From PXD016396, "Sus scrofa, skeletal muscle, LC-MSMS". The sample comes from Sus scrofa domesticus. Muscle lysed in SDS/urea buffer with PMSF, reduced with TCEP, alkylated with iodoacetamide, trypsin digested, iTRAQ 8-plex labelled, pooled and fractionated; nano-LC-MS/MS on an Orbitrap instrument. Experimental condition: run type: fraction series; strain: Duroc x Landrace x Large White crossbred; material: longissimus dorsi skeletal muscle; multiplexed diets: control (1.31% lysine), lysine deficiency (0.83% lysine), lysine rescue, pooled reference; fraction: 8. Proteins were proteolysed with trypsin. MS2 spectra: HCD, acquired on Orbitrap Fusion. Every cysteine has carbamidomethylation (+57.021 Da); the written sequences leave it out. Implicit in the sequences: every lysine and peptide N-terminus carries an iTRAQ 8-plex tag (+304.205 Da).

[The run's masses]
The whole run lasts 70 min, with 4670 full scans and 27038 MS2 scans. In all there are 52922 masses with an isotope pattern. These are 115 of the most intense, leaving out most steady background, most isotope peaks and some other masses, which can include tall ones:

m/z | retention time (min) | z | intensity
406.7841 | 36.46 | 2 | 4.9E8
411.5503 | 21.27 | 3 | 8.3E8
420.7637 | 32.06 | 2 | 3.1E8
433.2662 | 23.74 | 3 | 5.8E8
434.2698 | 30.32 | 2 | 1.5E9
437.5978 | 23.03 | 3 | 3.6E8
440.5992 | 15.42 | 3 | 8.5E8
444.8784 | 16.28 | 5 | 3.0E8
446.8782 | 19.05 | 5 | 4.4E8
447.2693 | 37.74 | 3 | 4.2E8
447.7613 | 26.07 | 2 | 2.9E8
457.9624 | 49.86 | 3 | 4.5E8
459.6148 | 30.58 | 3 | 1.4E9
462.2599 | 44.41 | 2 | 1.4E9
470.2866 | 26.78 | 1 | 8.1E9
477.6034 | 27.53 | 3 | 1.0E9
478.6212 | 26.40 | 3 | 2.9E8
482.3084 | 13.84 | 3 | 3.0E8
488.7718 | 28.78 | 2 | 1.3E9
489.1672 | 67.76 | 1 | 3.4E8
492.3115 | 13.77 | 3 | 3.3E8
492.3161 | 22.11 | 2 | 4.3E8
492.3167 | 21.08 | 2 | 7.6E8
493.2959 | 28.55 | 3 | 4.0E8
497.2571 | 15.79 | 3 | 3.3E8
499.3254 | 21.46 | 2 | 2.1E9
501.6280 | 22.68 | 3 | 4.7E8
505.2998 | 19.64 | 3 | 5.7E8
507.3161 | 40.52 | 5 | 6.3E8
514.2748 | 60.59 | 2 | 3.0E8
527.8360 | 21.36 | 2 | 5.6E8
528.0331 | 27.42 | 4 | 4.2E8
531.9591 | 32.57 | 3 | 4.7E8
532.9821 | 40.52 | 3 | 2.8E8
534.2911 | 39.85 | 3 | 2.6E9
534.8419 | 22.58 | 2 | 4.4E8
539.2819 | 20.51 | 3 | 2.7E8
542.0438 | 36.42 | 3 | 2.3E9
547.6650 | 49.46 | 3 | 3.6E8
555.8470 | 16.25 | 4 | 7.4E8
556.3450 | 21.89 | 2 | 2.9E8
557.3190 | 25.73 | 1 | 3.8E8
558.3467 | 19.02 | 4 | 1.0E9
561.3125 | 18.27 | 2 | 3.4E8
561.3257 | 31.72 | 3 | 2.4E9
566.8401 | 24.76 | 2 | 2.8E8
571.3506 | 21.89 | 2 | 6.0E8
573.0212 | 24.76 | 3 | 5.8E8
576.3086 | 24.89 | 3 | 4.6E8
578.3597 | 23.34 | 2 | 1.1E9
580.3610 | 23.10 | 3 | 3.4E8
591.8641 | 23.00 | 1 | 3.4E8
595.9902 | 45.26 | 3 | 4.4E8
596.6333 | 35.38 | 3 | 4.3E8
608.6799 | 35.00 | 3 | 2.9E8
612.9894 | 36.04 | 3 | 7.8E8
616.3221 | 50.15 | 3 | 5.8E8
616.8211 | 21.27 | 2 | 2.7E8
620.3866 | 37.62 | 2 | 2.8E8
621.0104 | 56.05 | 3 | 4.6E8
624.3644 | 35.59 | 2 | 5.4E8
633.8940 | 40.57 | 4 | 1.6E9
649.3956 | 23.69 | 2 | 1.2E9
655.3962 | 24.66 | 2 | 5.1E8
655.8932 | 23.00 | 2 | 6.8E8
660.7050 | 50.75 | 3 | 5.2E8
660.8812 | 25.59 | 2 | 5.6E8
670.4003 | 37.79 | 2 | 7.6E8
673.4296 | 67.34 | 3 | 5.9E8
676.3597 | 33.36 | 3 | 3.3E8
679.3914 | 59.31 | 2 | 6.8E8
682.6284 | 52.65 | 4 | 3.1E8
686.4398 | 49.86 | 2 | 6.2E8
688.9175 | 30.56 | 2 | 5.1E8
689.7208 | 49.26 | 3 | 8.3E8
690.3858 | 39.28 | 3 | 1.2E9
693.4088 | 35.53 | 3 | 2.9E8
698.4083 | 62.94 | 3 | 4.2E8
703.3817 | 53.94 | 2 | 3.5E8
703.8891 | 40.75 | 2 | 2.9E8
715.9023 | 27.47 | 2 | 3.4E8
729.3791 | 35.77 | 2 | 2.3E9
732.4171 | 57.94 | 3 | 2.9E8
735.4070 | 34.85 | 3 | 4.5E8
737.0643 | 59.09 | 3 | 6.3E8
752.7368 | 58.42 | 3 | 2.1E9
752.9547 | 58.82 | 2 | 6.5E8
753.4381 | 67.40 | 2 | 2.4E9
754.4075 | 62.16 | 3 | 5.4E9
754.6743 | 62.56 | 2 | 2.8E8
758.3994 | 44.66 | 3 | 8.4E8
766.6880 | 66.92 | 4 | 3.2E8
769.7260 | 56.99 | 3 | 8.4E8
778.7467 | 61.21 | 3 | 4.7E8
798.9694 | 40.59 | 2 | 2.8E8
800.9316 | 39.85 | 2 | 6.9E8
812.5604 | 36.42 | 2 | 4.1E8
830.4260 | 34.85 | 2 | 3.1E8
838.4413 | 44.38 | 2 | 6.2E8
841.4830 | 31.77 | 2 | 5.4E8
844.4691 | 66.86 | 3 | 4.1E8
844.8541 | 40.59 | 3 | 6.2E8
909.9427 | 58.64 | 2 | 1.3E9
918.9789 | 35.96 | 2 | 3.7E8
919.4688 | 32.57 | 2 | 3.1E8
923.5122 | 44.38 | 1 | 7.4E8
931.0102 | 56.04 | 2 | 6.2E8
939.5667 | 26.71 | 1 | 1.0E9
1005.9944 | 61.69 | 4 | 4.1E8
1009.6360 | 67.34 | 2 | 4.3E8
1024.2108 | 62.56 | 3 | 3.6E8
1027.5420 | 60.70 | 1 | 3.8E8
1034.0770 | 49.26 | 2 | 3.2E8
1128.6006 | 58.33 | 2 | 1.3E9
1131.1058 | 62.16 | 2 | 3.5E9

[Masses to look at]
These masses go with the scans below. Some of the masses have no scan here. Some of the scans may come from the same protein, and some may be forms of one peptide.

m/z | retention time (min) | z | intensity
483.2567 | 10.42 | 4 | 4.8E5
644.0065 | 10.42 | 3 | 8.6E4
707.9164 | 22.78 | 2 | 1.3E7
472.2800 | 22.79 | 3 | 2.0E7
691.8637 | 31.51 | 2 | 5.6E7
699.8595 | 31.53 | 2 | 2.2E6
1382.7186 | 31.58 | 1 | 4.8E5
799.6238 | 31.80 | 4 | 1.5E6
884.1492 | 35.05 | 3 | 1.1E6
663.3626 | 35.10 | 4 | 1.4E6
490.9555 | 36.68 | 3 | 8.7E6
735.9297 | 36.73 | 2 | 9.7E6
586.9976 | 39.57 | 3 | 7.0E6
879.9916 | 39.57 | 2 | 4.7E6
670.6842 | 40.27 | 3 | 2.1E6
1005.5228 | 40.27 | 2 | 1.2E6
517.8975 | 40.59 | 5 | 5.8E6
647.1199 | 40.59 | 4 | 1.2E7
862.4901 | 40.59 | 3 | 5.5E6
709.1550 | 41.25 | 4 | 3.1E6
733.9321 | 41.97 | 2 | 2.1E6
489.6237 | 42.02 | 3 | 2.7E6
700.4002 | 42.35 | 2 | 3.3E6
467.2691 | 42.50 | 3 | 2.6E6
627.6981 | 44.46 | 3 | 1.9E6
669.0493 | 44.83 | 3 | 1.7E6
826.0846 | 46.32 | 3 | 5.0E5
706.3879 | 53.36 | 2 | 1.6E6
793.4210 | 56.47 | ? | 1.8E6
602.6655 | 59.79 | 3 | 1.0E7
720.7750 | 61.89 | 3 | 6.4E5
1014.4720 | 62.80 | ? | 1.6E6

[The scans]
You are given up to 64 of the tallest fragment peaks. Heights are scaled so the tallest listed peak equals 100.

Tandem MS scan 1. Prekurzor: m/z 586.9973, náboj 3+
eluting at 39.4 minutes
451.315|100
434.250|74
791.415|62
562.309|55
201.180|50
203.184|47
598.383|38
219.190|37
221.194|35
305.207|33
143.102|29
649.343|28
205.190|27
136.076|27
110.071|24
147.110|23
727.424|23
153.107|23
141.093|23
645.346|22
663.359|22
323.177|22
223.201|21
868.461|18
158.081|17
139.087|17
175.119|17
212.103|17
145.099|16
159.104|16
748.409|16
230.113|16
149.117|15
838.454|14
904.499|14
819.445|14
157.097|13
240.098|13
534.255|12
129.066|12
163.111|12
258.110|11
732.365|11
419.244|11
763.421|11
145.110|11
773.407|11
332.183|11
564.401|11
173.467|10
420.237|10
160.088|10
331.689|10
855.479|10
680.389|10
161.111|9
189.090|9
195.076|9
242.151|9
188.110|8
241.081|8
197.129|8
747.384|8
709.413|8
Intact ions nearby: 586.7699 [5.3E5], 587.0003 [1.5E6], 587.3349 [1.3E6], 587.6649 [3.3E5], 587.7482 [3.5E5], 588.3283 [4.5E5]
Best candidate: EQTQIQEFK [99%]
Protein: MYL2 (MYL2, Q8MHY0)
Ion assignments:
y4-18^2 419.244
b1 434.250
y1 451.315
b2 562.309
y2 598.383
b3-18 645.346
b3 663.359
y3-18 709.413
y3 727.424
a4 763.421
b4-18 773.407
b4 791.415
y4-17 838.454
y4 855.479
b5 904.499

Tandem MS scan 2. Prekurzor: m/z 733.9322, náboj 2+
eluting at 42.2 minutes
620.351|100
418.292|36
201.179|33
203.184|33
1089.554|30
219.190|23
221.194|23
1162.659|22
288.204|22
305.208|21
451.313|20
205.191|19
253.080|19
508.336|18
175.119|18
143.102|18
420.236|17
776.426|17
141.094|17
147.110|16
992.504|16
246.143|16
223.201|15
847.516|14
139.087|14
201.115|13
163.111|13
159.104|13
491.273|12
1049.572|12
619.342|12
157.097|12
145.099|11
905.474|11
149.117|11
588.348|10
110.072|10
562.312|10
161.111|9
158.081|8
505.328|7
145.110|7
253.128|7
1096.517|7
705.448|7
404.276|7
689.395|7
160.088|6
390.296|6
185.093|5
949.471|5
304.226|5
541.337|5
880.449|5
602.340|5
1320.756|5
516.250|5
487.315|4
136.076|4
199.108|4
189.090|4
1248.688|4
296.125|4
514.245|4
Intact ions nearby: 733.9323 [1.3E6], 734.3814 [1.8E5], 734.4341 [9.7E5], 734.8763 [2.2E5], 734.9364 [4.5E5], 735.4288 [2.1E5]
Best candidate: LSDIPEGK [95%]
Protein: Cytochrome b-c1 complex subunit Rieske, mitochondrial (A0A480EHC1)
Ion assignments:
tag ion 305.208
a1 390.296
b1 418.292
y1 451.313
b2-18 487.315
b2 505.328
y2 508.336
b3-18 602.340
b3 620.351
y5 847.516
y7 1049.572

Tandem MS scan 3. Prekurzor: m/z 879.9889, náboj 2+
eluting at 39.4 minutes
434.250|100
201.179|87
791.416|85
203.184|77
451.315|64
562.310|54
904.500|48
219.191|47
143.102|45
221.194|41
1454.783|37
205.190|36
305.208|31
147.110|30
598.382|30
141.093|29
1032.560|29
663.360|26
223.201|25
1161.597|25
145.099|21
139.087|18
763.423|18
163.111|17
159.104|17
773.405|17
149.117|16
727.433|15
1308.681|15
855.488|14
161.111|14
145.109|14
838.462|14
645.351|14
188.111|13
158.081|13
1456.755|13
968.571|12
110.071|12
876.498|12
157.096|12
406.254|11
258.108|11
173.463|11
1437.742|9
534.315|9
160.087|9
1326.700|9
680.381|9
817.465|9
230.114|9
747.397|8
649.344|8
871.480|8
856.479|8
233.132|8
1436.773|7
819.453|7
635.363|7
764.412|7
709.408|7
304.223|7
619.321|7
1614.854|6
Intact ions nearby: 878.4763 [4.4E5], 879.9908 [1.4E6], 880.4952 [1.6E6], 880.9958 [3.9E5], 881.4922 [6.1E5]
Same neutral mass as scan 1, in a different charge state and at about the same time. Recurring here: scan 1's b2, b3, b4, b5, y1, y2, y3 and y4.
Best candidate: EQTQIQEFK [99%]
Protein: MYL2 (MYL2, Q8MHY0)
Ion assignments:
QT internal 230.114
QE internal 258.108
a1 406.254
b1 434.250
y1 451.315
a2 534.315
b2 562.310
y2 598.382
a3 635.363
b3-18 645.351
b3 663.360
y3-18 709.408
y3 727.433
a4 763.423
b4-18 773.405
b4 791.416
y4-17 838.462
y4 855.488
prec-17^2 871.480
b5 904.500
y5 968.571
b6 1032.560
b7 1161.597
b8 1308.681

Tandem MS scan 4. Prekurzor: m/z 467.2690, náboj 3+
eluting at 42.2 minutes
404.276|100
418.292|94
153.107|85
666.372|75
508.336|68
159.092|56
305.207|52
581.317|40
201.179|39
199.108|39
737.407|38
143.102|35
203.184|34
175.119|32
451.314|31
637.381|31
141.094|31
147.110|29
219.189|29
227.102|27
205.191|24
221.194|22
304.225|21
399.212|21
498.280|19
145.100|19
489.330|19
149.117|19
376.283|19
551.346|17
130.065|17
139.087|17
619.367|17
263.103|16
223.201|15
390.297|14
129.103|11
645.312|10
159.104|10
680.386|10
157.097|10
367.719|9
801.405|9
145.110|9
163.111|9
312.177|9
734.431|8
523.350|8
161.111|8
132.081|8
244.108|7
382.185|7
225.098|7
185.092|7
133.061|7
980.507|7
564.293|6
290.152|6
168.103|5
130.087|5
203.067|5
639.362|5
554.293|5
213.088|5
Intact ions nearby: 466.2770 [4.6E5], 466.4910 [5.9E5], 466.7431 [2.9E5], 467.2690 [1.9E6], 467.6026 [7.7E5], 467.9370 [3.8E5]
Best candidate: VFDPEGK [99%]
Protein: MYL2 (MYL2, Q8MHY0)
Ion assignments:
y4^2 367.719
a1 376.283
b1 404.276
y1 451.314
y2 508.336
a2 523.350
b2 551.346
y3-18 619.367
y3 637.381
b3 666.372
y4 734.431

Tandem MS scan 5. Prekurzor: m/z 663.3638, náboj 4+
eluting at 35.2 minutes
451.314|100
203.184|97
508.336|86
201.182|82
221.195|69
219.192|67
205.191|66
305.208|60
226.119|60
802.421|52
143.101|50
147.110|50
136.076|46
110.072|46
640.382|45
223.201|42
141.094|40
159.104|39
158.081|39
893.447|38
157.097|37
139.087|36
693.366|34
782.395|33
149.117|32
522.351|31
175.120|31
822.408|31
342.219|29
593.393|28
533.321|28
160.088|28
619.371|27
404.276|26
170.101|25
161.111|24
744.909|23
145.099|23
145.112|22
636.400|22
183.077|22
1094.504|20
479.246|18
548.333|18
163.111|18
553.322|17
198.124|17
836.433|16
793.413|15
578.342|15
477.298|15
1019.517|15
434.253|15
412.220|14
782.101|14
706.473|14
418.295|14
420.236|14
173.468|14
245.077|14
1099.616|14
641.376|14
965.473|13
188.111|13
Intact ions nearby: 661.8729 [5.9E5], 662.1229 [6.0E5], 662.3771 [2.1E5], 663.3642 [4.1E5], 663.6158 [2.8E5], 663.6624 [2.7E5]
Best candidate: TATDEAYKDPSNLQGK [99%]
Protein: Spectrin alpha chain, non-erythrocytic 1 (SPTAN1, A0A0B8RZ36)
Ion assignments:
Imm-Y 136.076
y1 451.314
b2 477.298
y2 508.336
b3 578.342
y3-17 619.371
y3 636.400
b4 693.366
b8^2 744.909
b9-18^2 793.413
b9^2 802.421
b5 822.408
b6 893.447

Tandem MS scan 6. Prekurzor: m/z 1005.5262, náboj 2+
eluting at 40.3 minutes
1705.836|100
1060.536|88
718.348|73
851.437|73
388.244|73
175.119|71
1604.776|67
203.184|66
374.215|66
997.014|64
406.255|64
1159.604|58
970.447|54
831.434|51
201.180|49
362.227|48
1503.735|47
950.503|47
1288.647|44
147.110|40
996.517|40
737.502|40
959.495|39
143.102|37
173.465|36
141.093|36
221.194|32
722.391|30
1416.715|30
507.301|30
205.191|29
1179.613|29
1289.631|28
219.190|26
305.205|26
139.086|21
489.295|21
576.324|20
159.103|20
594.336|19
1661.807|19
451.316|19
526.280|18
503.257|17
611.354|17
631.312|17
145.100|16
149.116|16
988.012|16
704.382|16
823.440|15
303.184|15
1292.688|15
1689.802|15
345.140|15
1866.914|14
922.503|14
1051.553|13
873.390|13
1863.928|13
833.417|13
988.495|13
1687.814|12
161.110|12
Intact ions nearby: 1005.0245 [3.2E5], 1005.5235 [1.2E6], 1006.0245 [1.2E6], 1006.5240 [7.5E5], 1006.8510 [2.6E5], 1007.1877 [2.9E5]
Best candidate: TTSQEVTQISQEAQR [99%]
Protein: Trifunctional enzyme subunit alpha, mitochondrial (HADHA, Q29554)
Ion assignments:
y1 175.119
SQE internal 345.140
y3 374.215
b1 406.255
b2-18 489.295
y4 503.257
b2 507.301
b3-18 576.324
b3 594.336
y5 631.312
b4-18 704.382
y6 718.348
b4 722.391
a5 823.440
y7 831.434
b5-18 833.417
b5 851.437
b6 950.503
y8 959.495
prec-18^2 996.517
prec-17^2 997.014
b7 1051.553
y9 1060.536
y10 1159.604
b8 1179.613
y11 1288.647
b9 1292.688
y12 1416.715
y13 1503.735
y14 1604.776

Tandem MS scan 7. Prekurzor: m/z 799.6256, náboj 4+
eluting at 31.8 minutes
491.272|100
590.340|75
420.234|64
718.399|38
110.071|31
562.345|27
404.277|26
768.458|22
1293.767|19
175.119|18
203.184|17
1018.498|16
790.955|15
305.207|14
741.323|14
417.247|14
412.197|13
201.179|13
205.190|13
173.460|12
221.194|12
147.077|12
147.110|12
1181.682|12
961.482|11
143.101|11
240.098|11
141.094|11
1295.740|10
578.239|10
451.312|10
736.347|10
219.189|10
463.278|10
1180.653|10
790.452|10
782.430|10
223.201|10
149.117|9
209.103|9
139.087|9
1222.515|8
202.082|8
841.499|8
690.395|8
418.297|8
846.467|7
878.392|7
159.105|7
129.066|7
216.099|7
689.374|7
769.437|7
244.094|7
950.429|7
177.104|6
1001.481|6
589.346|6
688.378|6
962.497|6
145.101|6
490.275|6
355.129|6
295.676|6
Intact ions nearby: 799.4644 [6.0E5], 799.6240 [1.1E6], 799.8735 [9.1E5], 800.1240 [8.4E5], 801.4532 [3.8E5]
Best candidate: DAVQQDGFNSLNTAHATENHGTGNHGAQ [90%]
Protein: Serine/threonine-protein phosphatase (A0A4X1T2B5)
Ion assignments:
Imm-H 110.071
y1-18 129.066
y1 147.077
NS internal 202.082
AH internal 209.103
y4 412.197
b1 420.234
a2 463.278
b2 491.272
a3 562.345
b3 590.340
b4 718.399
y8 741.323
b5 846.467
y9 878.392
y19-17^2 950.429
b6 961.482
b7-17 1001.481
b7 1018.498
y12 1222.515

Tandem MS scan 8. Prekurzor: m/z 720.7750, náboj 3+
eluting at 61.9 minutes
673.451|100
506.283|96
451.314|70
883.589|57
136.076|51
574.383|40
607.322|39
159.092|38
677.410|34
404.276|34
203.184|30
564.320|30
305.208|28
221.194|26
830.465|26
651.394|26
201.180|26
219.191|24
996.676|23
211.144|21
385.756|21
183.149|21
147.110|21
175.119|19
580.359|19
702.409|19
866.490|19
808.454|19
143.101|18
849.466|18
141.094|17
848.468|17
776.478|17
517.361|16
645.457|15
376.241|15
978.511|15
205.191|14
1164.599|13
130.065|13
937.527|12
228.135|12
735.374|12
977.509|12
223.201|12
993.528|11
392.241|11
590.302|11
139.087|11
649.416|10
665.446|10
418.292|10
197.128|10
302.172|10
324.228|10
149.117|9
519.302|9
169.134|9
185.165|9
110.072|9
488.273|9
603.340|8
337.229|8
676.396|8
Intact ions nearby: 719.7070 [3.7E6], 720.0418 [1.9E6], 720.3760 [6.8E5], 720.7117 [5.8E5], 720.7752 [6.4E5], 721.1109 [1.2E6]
Best candidate: VLGVPIIVQASQAEK [99%]
Protein: RNA-binding protein 39 (RBM39, A0A287BAQ0)
Ion assignments:
PII internal 324.228
b1 404.276
y1 451.314
b2 517.361
b3 574.383
y2 580.359
a4 645.457
y3 651.394
b4 673.451
y5-18 848.468
y5-17 849.466
y5 866.490
b6 883.589
y6 937.527
b7 996.676

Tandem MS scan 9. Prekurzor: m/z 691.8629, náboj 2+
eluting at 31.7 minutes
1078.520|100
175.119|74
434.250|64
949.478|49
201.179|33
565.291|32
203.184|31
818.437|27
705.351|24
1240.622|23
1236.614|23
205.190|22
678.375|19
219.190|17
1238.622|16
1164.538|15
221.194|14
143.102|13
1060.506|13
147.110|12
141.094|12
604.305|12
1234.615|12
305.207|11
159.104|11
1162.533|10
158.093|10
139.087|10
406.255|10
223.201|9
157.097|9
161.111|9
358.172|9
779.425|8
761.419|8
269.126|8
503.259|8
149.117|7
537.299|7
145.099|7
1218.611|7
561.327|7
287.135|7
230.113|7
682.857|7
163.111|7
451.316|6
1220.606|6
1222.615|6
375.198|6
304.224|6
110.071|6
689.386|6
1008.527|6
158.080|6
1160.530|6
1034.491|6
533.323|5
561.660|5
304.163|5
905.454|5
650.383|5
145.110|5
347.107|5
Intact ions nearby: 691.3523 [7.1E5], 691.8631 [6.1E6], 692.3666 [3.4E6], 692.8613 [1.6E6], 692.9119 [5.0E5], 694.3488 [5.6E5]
Best candidate: EMLTTQAER [99%]
Protein: MYL2 (MYL2, Q8MHY0)
Ion assignments:
y1-17 158.093
y1 175.119
TQ internal 230.113
y2-17 287.135
y2 304.163
y3-17 358.172
y3 375.198
a1 406.255
b1 434.250
y4 503.259
a2 537.299
b2 565.291
y5 604.305
a3 650.383
b3 678.375
prec-18^2 682.857
y6 705.351
b4-18 761.419
b4 779.425
y7 818.437
y8 949.478
b6 1008.527

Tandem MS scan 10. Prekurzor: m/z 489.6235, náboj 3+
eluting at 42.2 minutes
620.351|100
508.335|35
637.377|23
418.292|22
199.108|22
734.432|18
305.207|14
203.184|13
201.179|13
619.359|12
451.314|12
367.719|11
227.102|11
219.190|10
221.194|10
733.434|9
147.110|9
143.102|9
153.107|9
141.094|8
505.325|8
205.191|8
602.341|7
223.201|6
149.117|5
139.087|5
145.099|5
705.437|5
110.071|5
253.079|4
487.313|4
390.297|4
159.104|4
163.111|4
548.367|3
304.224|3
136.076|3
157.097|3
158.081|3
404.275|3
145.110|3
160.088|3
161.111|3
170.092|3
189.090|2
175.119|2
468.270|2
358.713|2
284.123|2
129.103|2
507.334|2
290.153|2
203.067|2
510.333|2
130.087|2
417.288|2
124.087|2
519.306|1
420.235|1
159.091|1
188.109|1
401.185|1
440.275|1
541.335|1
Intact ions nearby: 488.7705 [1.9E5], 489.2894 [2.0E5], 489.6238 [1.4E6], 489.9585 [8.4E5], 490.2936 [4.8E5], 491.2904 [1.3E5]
The same neutral mass as scan 2, at another charge and at about the same time. Shared peaks include that scan's b1, b2, b3, y1 and y2.
Best candidate: LSDIPEGK [99%]
Protein: Cytochrome b-c1 complex subunit Rieske, mitochondrial (A0A480EHC1)
Ion assignments:
PE-28 internal 199.108
PE internal 227.102
PEG internal 284.123
y4-18^2 358.713
y4^2 367.719
a1 390.297
b1 418.292
y1 451.314
b2-18 487.313
b2 505.325
y2 508.335
b3-18 602.341
b3 620.351
y3 637.377
a4 705.437
b4 733.434
y4 734.432

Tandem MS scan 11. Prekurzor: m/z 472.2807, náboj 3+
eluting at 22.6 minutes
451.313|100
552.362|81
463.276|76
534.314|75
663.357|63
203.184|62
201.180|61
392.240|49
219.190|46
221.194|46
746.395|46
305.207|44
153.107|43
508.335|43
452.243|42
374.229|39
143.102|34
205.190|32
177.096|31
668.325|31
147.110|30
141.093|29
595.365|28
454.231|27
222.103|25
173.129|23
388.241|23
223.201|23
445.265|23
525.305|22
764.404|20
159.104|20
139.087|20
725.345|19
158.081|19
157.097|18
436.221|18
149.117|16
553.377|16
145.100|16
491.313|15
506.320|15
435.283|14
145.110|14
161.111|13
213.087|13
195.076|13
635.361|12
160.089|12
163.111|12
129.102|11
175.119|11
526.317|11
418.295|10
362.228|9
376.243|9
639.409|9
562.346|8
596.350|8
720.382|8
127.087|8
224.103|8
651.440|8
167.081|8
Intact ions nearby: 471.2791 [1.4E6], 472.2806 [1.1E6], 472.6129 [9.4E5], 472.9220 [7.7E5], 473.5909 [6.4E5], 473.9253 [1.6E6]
Best candidate: SAAETVTK [99%]
Protein: 10 kDa heat shock protein, mitochondrial (HSPE1, A0A8D1F5H5)
Ion assignments:
tag ion 305.207
b1 392.240
a2 435.283
b2-18 445.265
y1 451.313
b2 463.276
a3 506.320
b3 534.314
y2 552.362
a4 635.361
b4 663.357
b5-18 746.395
b5 764.404

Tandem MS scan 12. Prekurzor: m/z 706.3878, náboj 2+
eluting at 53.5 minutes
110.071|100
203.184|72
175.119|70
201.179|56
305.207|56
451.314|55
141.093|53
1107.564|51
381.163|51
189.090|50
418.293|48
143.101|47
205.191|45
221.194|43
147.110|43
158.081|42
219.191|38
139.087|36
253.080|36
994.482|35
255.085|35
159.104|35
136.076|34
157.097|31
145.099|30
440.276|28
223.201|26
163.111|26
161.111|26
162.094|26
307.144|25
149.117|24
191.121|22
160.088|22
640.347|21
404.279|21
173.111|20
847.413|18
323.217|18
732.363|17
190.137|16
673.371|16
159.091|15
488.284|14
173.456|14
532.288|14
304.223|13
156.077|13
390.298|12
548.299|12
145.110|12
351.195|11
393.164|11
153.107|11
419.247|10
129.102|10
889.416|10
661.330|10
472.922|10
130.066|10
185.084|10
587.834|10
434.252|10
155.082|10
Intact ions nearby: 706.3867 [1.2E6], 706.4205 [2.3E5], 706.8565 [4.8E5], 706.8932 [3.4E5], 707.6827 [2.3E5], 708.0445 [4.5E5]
Best candidate: LFTEEELAR [90%]
Protein: Cytochrome b5 heme-binding domain-containing protein (A0A8D1DNZ0)
Ion assignments:
y1 175.119
a1 390.298
b1 418.293
y4 488.284
y7 847.413
y8 994.482

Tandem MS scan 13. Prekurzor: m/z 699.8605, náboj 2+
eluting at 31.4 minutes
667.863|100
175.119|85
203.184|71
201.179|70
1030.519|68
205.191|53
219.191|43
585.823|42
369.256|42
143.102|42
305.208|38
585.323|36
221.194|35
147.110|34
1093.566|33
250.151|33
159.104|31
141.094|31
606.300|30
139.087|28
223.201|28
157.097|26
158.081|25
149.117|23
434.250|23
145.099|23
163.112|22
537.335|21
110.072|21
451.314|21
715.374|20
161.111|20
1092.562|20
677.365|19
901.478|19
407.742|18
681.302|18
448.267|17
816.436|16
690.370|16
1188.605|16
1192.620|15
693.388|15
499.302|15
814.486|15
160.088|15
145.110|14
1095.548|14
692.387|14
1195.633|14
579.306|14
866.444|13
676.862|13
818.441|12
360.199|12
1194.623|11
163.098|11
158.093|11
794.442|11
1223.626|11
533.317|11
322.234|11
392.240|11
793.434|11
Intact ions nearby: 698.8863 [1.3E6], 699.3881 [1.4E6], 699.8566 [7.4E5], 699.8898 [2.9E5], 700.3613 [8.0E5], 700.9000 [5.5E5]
Compared with scan 9, the neutral mass is about 16.00 Da heavier. Recurring here: that scan's b1, y1 and y7.
Best candidate: EM(ox)LTTQAER [90%]
Protein: MYL2 (MYL2, Q8MHY0)
Ion assignments:
y1-17 158.093
y1 175.119
b1 434.250
prec-64^2 667.863
y7 818.441
y8-64 901.478
b7 1095.548

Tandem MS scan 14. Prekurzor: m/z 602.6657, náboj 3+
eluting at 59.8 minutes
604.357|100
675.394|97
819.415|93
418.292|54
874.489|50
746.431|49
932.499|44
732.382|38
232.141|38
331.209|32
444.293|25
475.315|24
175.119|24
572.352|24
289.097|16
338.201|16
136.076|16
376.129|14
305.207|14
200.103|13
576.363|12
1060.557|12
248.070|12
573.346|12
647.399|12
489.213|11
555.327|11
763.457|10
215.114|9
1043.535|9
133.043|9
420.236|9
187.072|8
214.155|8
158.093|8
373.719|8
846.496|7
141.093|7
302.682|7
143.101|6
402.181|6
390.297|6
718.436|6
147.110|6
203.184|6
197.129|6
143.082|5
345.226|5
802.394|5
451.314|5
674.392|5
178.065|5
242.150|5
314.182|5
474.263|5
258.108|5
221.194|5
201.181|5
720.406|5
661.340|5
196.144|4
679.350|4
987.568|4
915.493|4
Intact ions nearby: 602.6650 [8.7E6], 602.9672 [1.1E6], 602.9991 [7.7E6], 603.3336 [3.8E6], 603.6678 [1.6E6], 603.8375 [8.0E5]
Best candidate: no confident match

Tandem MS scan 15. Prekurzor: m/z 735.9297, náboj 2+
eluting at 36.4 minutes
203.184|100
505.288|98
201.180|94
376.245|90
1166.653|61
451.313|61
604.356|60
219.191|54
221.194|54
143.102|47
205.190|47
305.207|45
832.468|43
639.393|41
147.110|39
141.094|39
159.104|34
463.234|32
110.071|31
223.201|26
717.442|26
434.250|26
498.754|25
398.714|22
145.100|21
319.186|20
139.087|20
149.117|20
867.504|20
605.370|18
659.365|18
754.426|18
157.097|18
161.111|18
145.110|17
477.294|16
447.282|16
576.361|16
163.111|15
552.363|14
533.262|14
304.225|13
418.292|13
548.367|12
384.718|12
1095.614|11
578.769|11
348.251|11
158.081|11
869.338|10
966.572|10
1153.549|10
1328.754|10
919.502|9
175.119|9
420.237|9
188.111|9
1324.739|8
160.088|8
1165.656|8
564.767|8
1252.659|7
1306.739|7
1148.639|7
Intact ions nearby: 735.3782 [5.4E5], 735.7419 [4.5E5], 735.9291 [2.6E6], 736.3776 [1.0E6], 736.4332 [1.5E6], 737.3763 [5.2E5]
Best candidate: AEVLDSTK [99%]
Protein: Cytochrome b-c1 complex subunit Rieske, mitochondrial (A0A480EHC1)
Ion assignments:
a1 348.251
b1 376.245
y1 451.313
a2 477.294
b2 505.288
y2 552.363
a3 576.361
b3 604.356
y3 639.393
b4 717.442
y4 754.426
b5 832.468
y5 867.504
b6 919.502
y6 966.572
y7 1095.614

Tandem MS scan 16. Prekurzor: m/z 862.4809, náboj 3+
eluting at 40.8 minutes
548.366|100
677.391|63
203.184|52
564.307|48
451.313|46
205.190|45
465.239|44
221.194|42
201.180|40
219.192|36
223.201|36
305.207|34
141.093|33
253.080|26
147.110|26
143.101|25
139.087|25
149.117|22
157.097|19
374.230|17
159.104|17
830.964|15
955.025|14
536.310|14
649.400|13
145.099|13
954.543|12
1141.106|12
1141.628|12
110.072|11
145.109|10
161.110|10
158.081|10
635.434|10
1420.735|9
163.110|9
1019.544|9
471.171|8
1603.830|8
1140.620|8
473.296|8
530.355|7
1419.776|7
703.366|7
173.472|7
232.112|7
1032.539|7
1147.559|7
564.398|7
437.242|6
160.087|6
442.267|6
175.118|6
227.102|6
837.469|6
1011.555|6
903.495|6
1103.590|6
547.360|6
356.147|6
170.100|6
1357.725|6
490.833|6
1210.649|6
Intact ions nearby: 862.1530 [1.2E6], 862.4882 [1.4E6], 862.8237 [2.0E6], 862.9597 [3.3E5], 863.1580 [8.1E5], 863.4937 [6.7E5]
Best candidate: CVLPEEDSGELAKPK isolated at M+1 [99%]
Protein: Serine-threonine kinase receptor-associated protein (STRAP, A0A8D2C8Q0)
Ion assignments:
a1 437.242
y1 451.313
b1 465.239
PEED internal 471.171
y3^2 490.833
y2-18 530.355
a2 536.310
y2 548.366
b2 564.307
a3 649.400
b3 677.391
b5 903.495
y12^2 954.543
b6 1032.539
b7 1147.559

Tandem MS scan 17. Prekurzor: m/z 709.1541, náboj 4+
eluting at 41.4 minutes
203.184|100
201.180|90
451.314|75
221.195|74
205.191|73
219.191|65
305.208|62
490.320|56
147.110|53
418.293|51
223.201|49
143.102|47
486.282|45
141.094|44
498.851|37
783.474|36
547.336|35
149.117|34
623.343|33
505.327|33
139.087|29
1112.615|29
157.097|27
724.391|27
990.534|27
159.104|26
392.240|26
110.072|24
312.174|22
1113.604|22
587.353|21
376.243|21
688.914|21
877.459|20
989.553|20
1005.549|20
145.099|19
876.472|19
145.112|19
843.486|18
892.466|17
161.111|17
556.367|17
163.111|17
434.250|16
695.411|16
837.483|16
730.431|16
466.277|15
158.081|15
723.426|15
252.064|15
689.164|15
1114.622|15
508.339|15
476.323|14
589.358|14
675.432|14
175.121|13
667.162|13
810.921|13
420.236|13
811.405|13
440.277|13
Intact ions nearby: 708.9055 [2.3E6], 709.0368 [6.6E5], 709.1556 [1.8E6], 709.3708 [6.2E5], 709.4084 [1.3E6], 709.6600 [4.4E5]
Best candidate: not identified

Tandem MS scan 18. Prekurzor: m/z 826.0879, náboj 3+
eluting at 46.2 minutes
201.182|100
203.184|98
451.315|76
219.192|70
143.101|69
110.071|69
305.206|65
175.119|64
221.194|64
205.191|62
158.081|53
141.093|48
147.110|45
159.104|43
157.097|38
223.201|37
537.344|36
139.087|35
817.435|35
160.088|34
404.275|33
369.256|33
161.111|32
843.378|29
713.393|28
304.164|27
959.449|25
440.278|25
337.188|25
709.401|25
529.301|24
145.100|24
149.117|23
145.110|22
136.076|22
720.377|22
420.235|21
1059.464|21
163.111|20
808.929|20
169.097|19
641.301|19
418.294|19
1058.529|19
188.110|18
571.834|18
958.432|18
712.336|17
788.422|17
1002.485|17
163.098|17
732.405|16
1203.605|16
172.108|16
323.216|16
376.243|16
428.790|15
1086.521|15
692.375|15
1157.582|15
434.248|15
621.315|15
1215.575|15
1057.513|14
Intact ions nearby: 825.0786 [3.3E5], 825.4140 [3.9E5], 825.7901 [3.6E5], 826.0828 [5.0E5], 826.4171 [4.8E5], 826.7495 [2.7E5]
Best candidate: KFEEFQTDMAAHEER [99%]
Protein: Spectrin alpha chain, non-erythrocytic 1 (SPTAN1, A0A0B8RZ36)
Ion assignments:
Imm-H 110.071
y1 175.119
y2 304.164
b1^2 369.256
b4^2 571.834
y5 641.301
b6^2 709.401
y6 712.336
b8-17^2 808.929
b8^2 817.435
y7 843.378
y9 1059.464

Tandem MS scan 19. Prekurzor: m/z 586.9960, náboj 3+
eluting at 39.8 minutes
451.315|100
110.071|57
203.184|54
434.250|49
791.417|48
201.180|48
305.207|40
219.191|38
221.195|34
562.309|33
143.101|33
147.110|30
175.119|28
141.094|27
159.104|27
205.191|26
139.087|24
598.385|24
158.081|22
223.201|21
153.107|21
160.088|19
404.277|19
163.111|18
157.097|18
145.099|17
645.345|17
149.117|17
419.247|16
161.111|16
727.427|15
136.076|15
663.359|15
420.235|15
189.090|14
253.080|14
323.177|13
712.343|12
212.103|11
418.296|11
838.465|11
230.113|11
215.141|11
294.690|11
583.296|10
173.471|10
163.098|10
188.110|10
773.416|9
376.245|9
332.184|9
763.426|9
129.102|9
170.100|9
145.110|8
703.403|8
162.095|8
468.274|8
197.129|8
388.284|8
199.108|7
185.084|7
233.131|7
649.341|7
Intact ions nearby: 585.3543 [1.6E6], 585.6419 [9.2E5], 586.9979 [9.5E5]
Same neutral mass as scan 3, at another charge and at about the same time. Shared peaks include that scan's b1, b2, b3, b4, y1, y2 and y3.
Best candidate: EQTQIQEFK [99%]
Protein: MYL2 (MYL2, Q8MHY0)
Ion assignments:
b1 434.250
y1 451.315
b2 562.309
y2 598.385
b3-18 645.345
b3 663.359
y3 727.427
a4 763.426
b4-18 773.416
b4 791.417
y4-17 838.465

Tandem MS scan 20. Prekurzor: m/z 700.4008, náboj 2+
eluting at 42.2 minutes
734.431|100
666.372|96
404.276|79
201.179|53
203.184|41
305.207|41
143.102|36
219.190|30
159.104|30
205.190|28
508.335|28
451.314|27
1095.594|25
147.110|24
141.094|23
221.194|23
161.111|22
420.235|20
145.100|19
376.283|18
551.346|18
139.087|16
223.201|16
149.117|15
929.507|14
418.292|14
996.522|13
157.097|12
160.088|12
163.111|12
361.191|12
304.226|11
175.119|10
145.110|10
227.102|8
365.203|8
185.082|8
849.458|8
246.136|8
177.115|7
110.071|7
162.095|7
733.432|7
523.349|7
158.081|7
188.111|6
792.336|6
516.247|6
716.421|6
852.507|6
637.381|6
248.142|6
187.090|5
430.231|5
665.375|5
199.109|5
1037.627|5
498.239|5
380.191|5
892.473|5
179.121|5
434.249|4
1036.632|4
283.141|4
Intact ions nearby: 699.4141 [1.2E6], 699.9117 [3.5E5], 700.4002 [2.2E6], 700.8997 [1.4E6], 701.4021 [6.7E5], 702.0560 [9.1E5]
The same neutral mass as scan 4, at another charge and at about the same time. The peaks in common include scan 4's b1, b2, b3, y1, y2, y3 and y4.
Best candidate: VFDPEGK [99%]
Protein: MYL2 (MYL2, Q8MHY0)
Ion assignments:
a1 376.283
b1 404.276
y1 451.314
y2 508.335
a2 523.349
b2 551.346
y3 637.381
b3 666.372
y4-18 716.421
y4 734.431
y5 849.458
b5 892.473
y6 996.522

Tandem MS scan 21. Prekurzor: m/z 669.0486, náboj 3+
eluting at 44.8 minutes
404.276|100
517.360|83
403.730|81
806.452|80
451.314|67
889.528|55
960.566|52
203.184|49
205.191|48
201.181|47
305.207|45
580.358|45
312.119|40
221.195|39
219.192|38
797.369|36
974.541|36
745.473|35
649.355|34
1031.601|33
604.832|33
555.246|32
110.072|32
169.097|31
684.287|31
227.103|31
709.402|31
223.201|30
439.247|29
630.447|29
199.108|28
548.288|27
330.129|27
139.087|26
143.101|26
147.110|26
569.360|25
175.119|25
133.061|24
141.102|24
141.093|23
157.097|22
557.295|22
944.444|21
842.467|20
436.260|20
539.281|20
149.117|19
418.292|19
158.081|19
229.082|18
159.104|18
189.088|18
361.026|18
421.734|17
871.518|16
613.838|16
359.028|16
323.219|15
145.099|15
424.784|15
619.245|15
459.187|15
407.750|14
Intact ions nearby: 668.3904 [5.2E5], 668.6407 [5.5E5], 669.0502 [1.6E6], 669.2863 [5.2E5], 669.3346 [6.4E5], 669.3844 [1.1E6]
Best candidate: VILDSGAAPAPEEK [99%]
Protein: Eukaryotic translation initiation factor 5B (EIF5B, A0A8D0LDB2)
Ion assignments:
y4^2 403.730
b1 404.276
y5^2 439.247
y1 451.314
b2 517.360
y2 580.358
b3 630.447
y3 709.402
b4 745.473
y4 806.452
b6-18 871.518
b6 889.528
b7 960.566
y6 974.541
b8 1031.601

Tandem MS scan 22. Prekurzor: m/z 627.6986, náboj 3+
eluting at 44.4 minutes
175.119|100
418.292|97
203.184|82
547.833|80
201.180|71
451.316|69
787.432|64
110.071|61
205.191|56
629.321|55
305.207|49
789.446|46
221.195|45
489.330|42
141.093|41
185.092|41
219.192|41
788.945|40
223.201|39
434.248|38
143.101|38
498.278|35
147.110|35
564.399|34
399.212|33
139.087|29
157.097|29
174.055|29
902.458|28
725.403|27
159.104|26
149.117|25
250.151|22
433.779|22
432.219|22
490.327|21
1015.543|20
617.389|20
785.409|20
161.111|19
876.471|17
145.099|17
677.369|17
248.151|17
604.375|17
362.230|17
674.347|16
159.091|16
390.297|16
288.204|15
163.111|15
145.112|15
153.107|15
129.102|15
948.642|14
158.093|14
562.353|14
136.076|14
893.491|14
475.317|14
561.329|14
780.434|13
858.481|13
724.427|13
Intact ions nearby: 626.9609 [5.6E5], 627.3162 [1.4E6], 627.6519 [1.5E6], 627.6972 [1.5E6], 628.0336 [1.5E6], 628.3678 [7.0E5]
Best candidate: EKLDILEQER [99%]
Protein: Spectrin alpha chain, non-erythrocytic 1 (SPTAN1, A0A0B8RZ36)
Ion assignments:
y1-17 158.093
y1 175.119
y3 432.219
b2^2 433.779
b1 434.248
b3^2 490.327
b4^2 547.833
b5^2 604.375
y5 674.347
y9^2 724.427
y6 787.432
y7 902.458
y8 1015.543

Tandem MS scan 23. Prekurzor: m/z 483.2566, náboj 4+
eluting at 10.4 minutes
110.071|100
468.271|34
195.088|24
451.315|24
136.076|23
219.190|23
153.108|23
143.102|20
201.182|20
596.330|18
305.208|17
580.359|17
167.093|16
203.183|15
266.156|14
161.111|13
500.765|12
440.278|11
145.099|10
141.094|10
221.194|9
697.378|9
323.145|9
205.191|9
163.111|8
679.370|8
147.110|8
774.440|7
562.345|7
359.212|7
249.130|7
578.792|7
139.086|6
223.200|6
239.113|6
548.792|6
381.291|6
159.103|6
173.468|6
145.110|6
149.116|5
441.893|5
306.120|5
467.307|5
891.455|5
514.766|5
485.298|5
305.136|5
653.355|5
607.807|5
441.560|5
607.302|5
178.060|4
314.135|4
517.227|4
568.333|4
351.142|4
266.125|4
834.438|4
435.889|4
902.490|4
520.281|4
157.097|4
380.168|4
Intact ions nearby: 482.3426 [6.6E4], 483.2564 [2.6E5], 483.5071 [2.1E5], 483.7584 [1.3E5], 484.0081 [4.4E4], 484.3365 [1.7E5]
Best candidate: YQTHGHQGHEK [99%]
Protein: Sarcoplasmic reticulum histidine-rich calcium-binding protein (A0A481BEI0)
Ion assignments:
Imm-H 110.071
Imm-Y 136.076
HG-28 internal 167.093
HG internal 195.088
TH internal 239.113
HQ internal 266.125
GHQ internal 323.145
y3^2 359.212
GHQG internal 380.168
a1 440.278
y1 451.315
b1 468.271
b6^2 514.766
y6^2 520.281
y7^2 548.792
y2-18 562.345
a2 568.333
b7^2 578.792
y2 580.359
b2 596.330
b8^2 607.302
b8^2+i 607.807
b3-18 679.370
b3 697.378
y4 774.440
b4 834.438
b5 891.455
y5 902.490

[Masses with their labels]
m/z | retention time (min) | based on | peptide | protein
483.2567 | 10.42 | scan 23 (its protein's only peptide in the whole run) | YQTHGHQGHEK | Sarcoplasmic reticulum histidine-rich calcium-binding protein (A0A481BEI0) (rests on one peptide)
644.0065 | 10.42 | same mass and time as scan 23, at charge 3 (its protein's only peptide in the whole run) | YQTHGHQGHEK | Sarcoplasmic reticulum histidine-rich calcium-binding protein (A0A481BEI0) (rests on one peptide)
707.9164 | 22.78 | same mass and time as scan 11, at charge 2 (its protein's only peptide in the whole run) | SAAETVTK | HSPE1 (rests on one peptide)
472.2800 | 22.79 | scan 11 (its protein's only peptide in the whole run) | SAAETVTK | HSPE1 (rests on one peptide)
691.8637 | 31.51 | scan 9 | EMLTTQAER | MYL2
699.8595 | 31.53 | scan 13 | EM(ox)LTTQAER | MYL2
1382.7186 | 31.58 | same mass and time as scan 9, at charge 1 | EMLTTQAER | MYL2
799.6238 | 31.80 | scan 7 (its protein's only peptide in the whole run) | DAVQQDGFNSLNTAHATENHGTGNHGAQ | Serine/threonine-protein phosphatase (A0A4X1T2B5) (rests on one peptide)
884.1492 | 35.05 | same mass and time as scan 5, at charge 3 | TATDEAYKDPSNLQGK | SPTAN1
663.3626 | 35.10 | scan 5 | TATDEAYKDPSNLQGK | SPTAN1
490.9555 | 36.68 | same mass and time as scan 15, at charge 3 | AEVLDSTK | Cytochrome b-c1 complex subunit Rieske, mitochondrial (A0A480EHC1)
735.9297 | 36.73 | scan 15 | AEVLDSTK | Cytochrome b-c1 complex subunit Rieske, mitochondrial (A0A480EHC1)
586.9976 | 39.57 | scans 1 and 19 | EQTQIQEFK | MYL2
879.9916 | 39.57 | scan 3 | EQTQIQEFK | MYL2
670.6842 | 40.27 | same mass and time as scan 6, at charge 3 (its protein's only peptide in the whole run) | TTSQEVTQISQEAQR | HADHA (rests on one peptide)
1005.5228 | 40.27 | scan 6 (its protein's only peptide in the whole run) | TTSQEVTQISQEAQR | HADHA (rests on one peptide)
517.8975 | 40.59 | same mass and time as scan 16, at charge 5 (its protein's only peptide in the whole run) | CVLPEEDSGELAKPK isolated at M+1 | STRAP (rests on one peptide)
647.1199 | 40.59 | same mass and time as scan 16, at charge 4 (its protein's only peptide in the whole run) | CVLPEEDSGELAKPK isolated at M+1 | STRAP (rests on one peptide)
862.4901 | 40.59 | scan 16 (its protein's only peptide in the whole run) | CVLPEEDSGELAKPK isolated at M+1 | STRAP (rests on one peptide)
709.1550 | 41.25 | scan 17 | no label | -
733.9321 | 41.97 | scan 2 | LSDIPEGK | Cytochrome b-c1 complex subunit Rieske, mitochondrial (A0A480EHC1)
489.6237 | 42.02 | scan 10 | LSDIPEGK | Cytochrome b-c1 complex subunit Rieske, mitochondrial (A0A480EHC1)
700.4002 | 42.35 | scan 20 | VFDPEGK | MYL2
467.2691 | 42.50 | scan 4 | VFDPEGK | MYL2
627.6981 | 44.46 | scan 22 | EKLDILEQER | SPTAN1
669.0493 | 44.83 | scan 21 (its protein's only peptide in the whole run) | VILDSGAAPAPEEK | EIF5B (rests on one peptide)
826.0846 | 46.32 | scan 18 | KFEEFQTDMAAHEER | SPTAN1
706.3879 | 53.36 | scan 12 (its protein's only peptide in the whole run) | LFTEEELAR | Cytochrome b5 heme-binding domain-containing protein (A0A8D1DNZ0) (rests on one peptide)
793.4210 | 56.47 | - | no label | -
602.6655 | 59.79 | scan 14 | no label | -
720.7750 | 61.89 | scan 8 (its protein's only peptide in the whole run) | VLGVPIIVQASQAEK | RBM39 (rests on one peptide)
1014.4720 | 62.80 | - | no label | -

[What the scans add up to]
- Scans 1, 3, 4, 9, 13, 19 and 20: 3 peptides of MYL2 (MYL2, Q8MHY0). These scans cover residues 22-30, 105-111 and 121-129 of its 166 residues.
- Scans 2, 10 and 15: 2 peptides of Cytochrome b-c1 complex subunit Rieske, mitochondrial (A0A480EHC1). These scans cover residues 94-101 and 156-163 of its 274 residues.
- Scans 5, 18 and 22: 3 peptides of Spectrin alpha chain, non-erythrocytic 1 (SPTAN1, A0A0B8RZ36). These scans cover residues 190-204, 595-610 and 1398-1407 of its 2452 residues.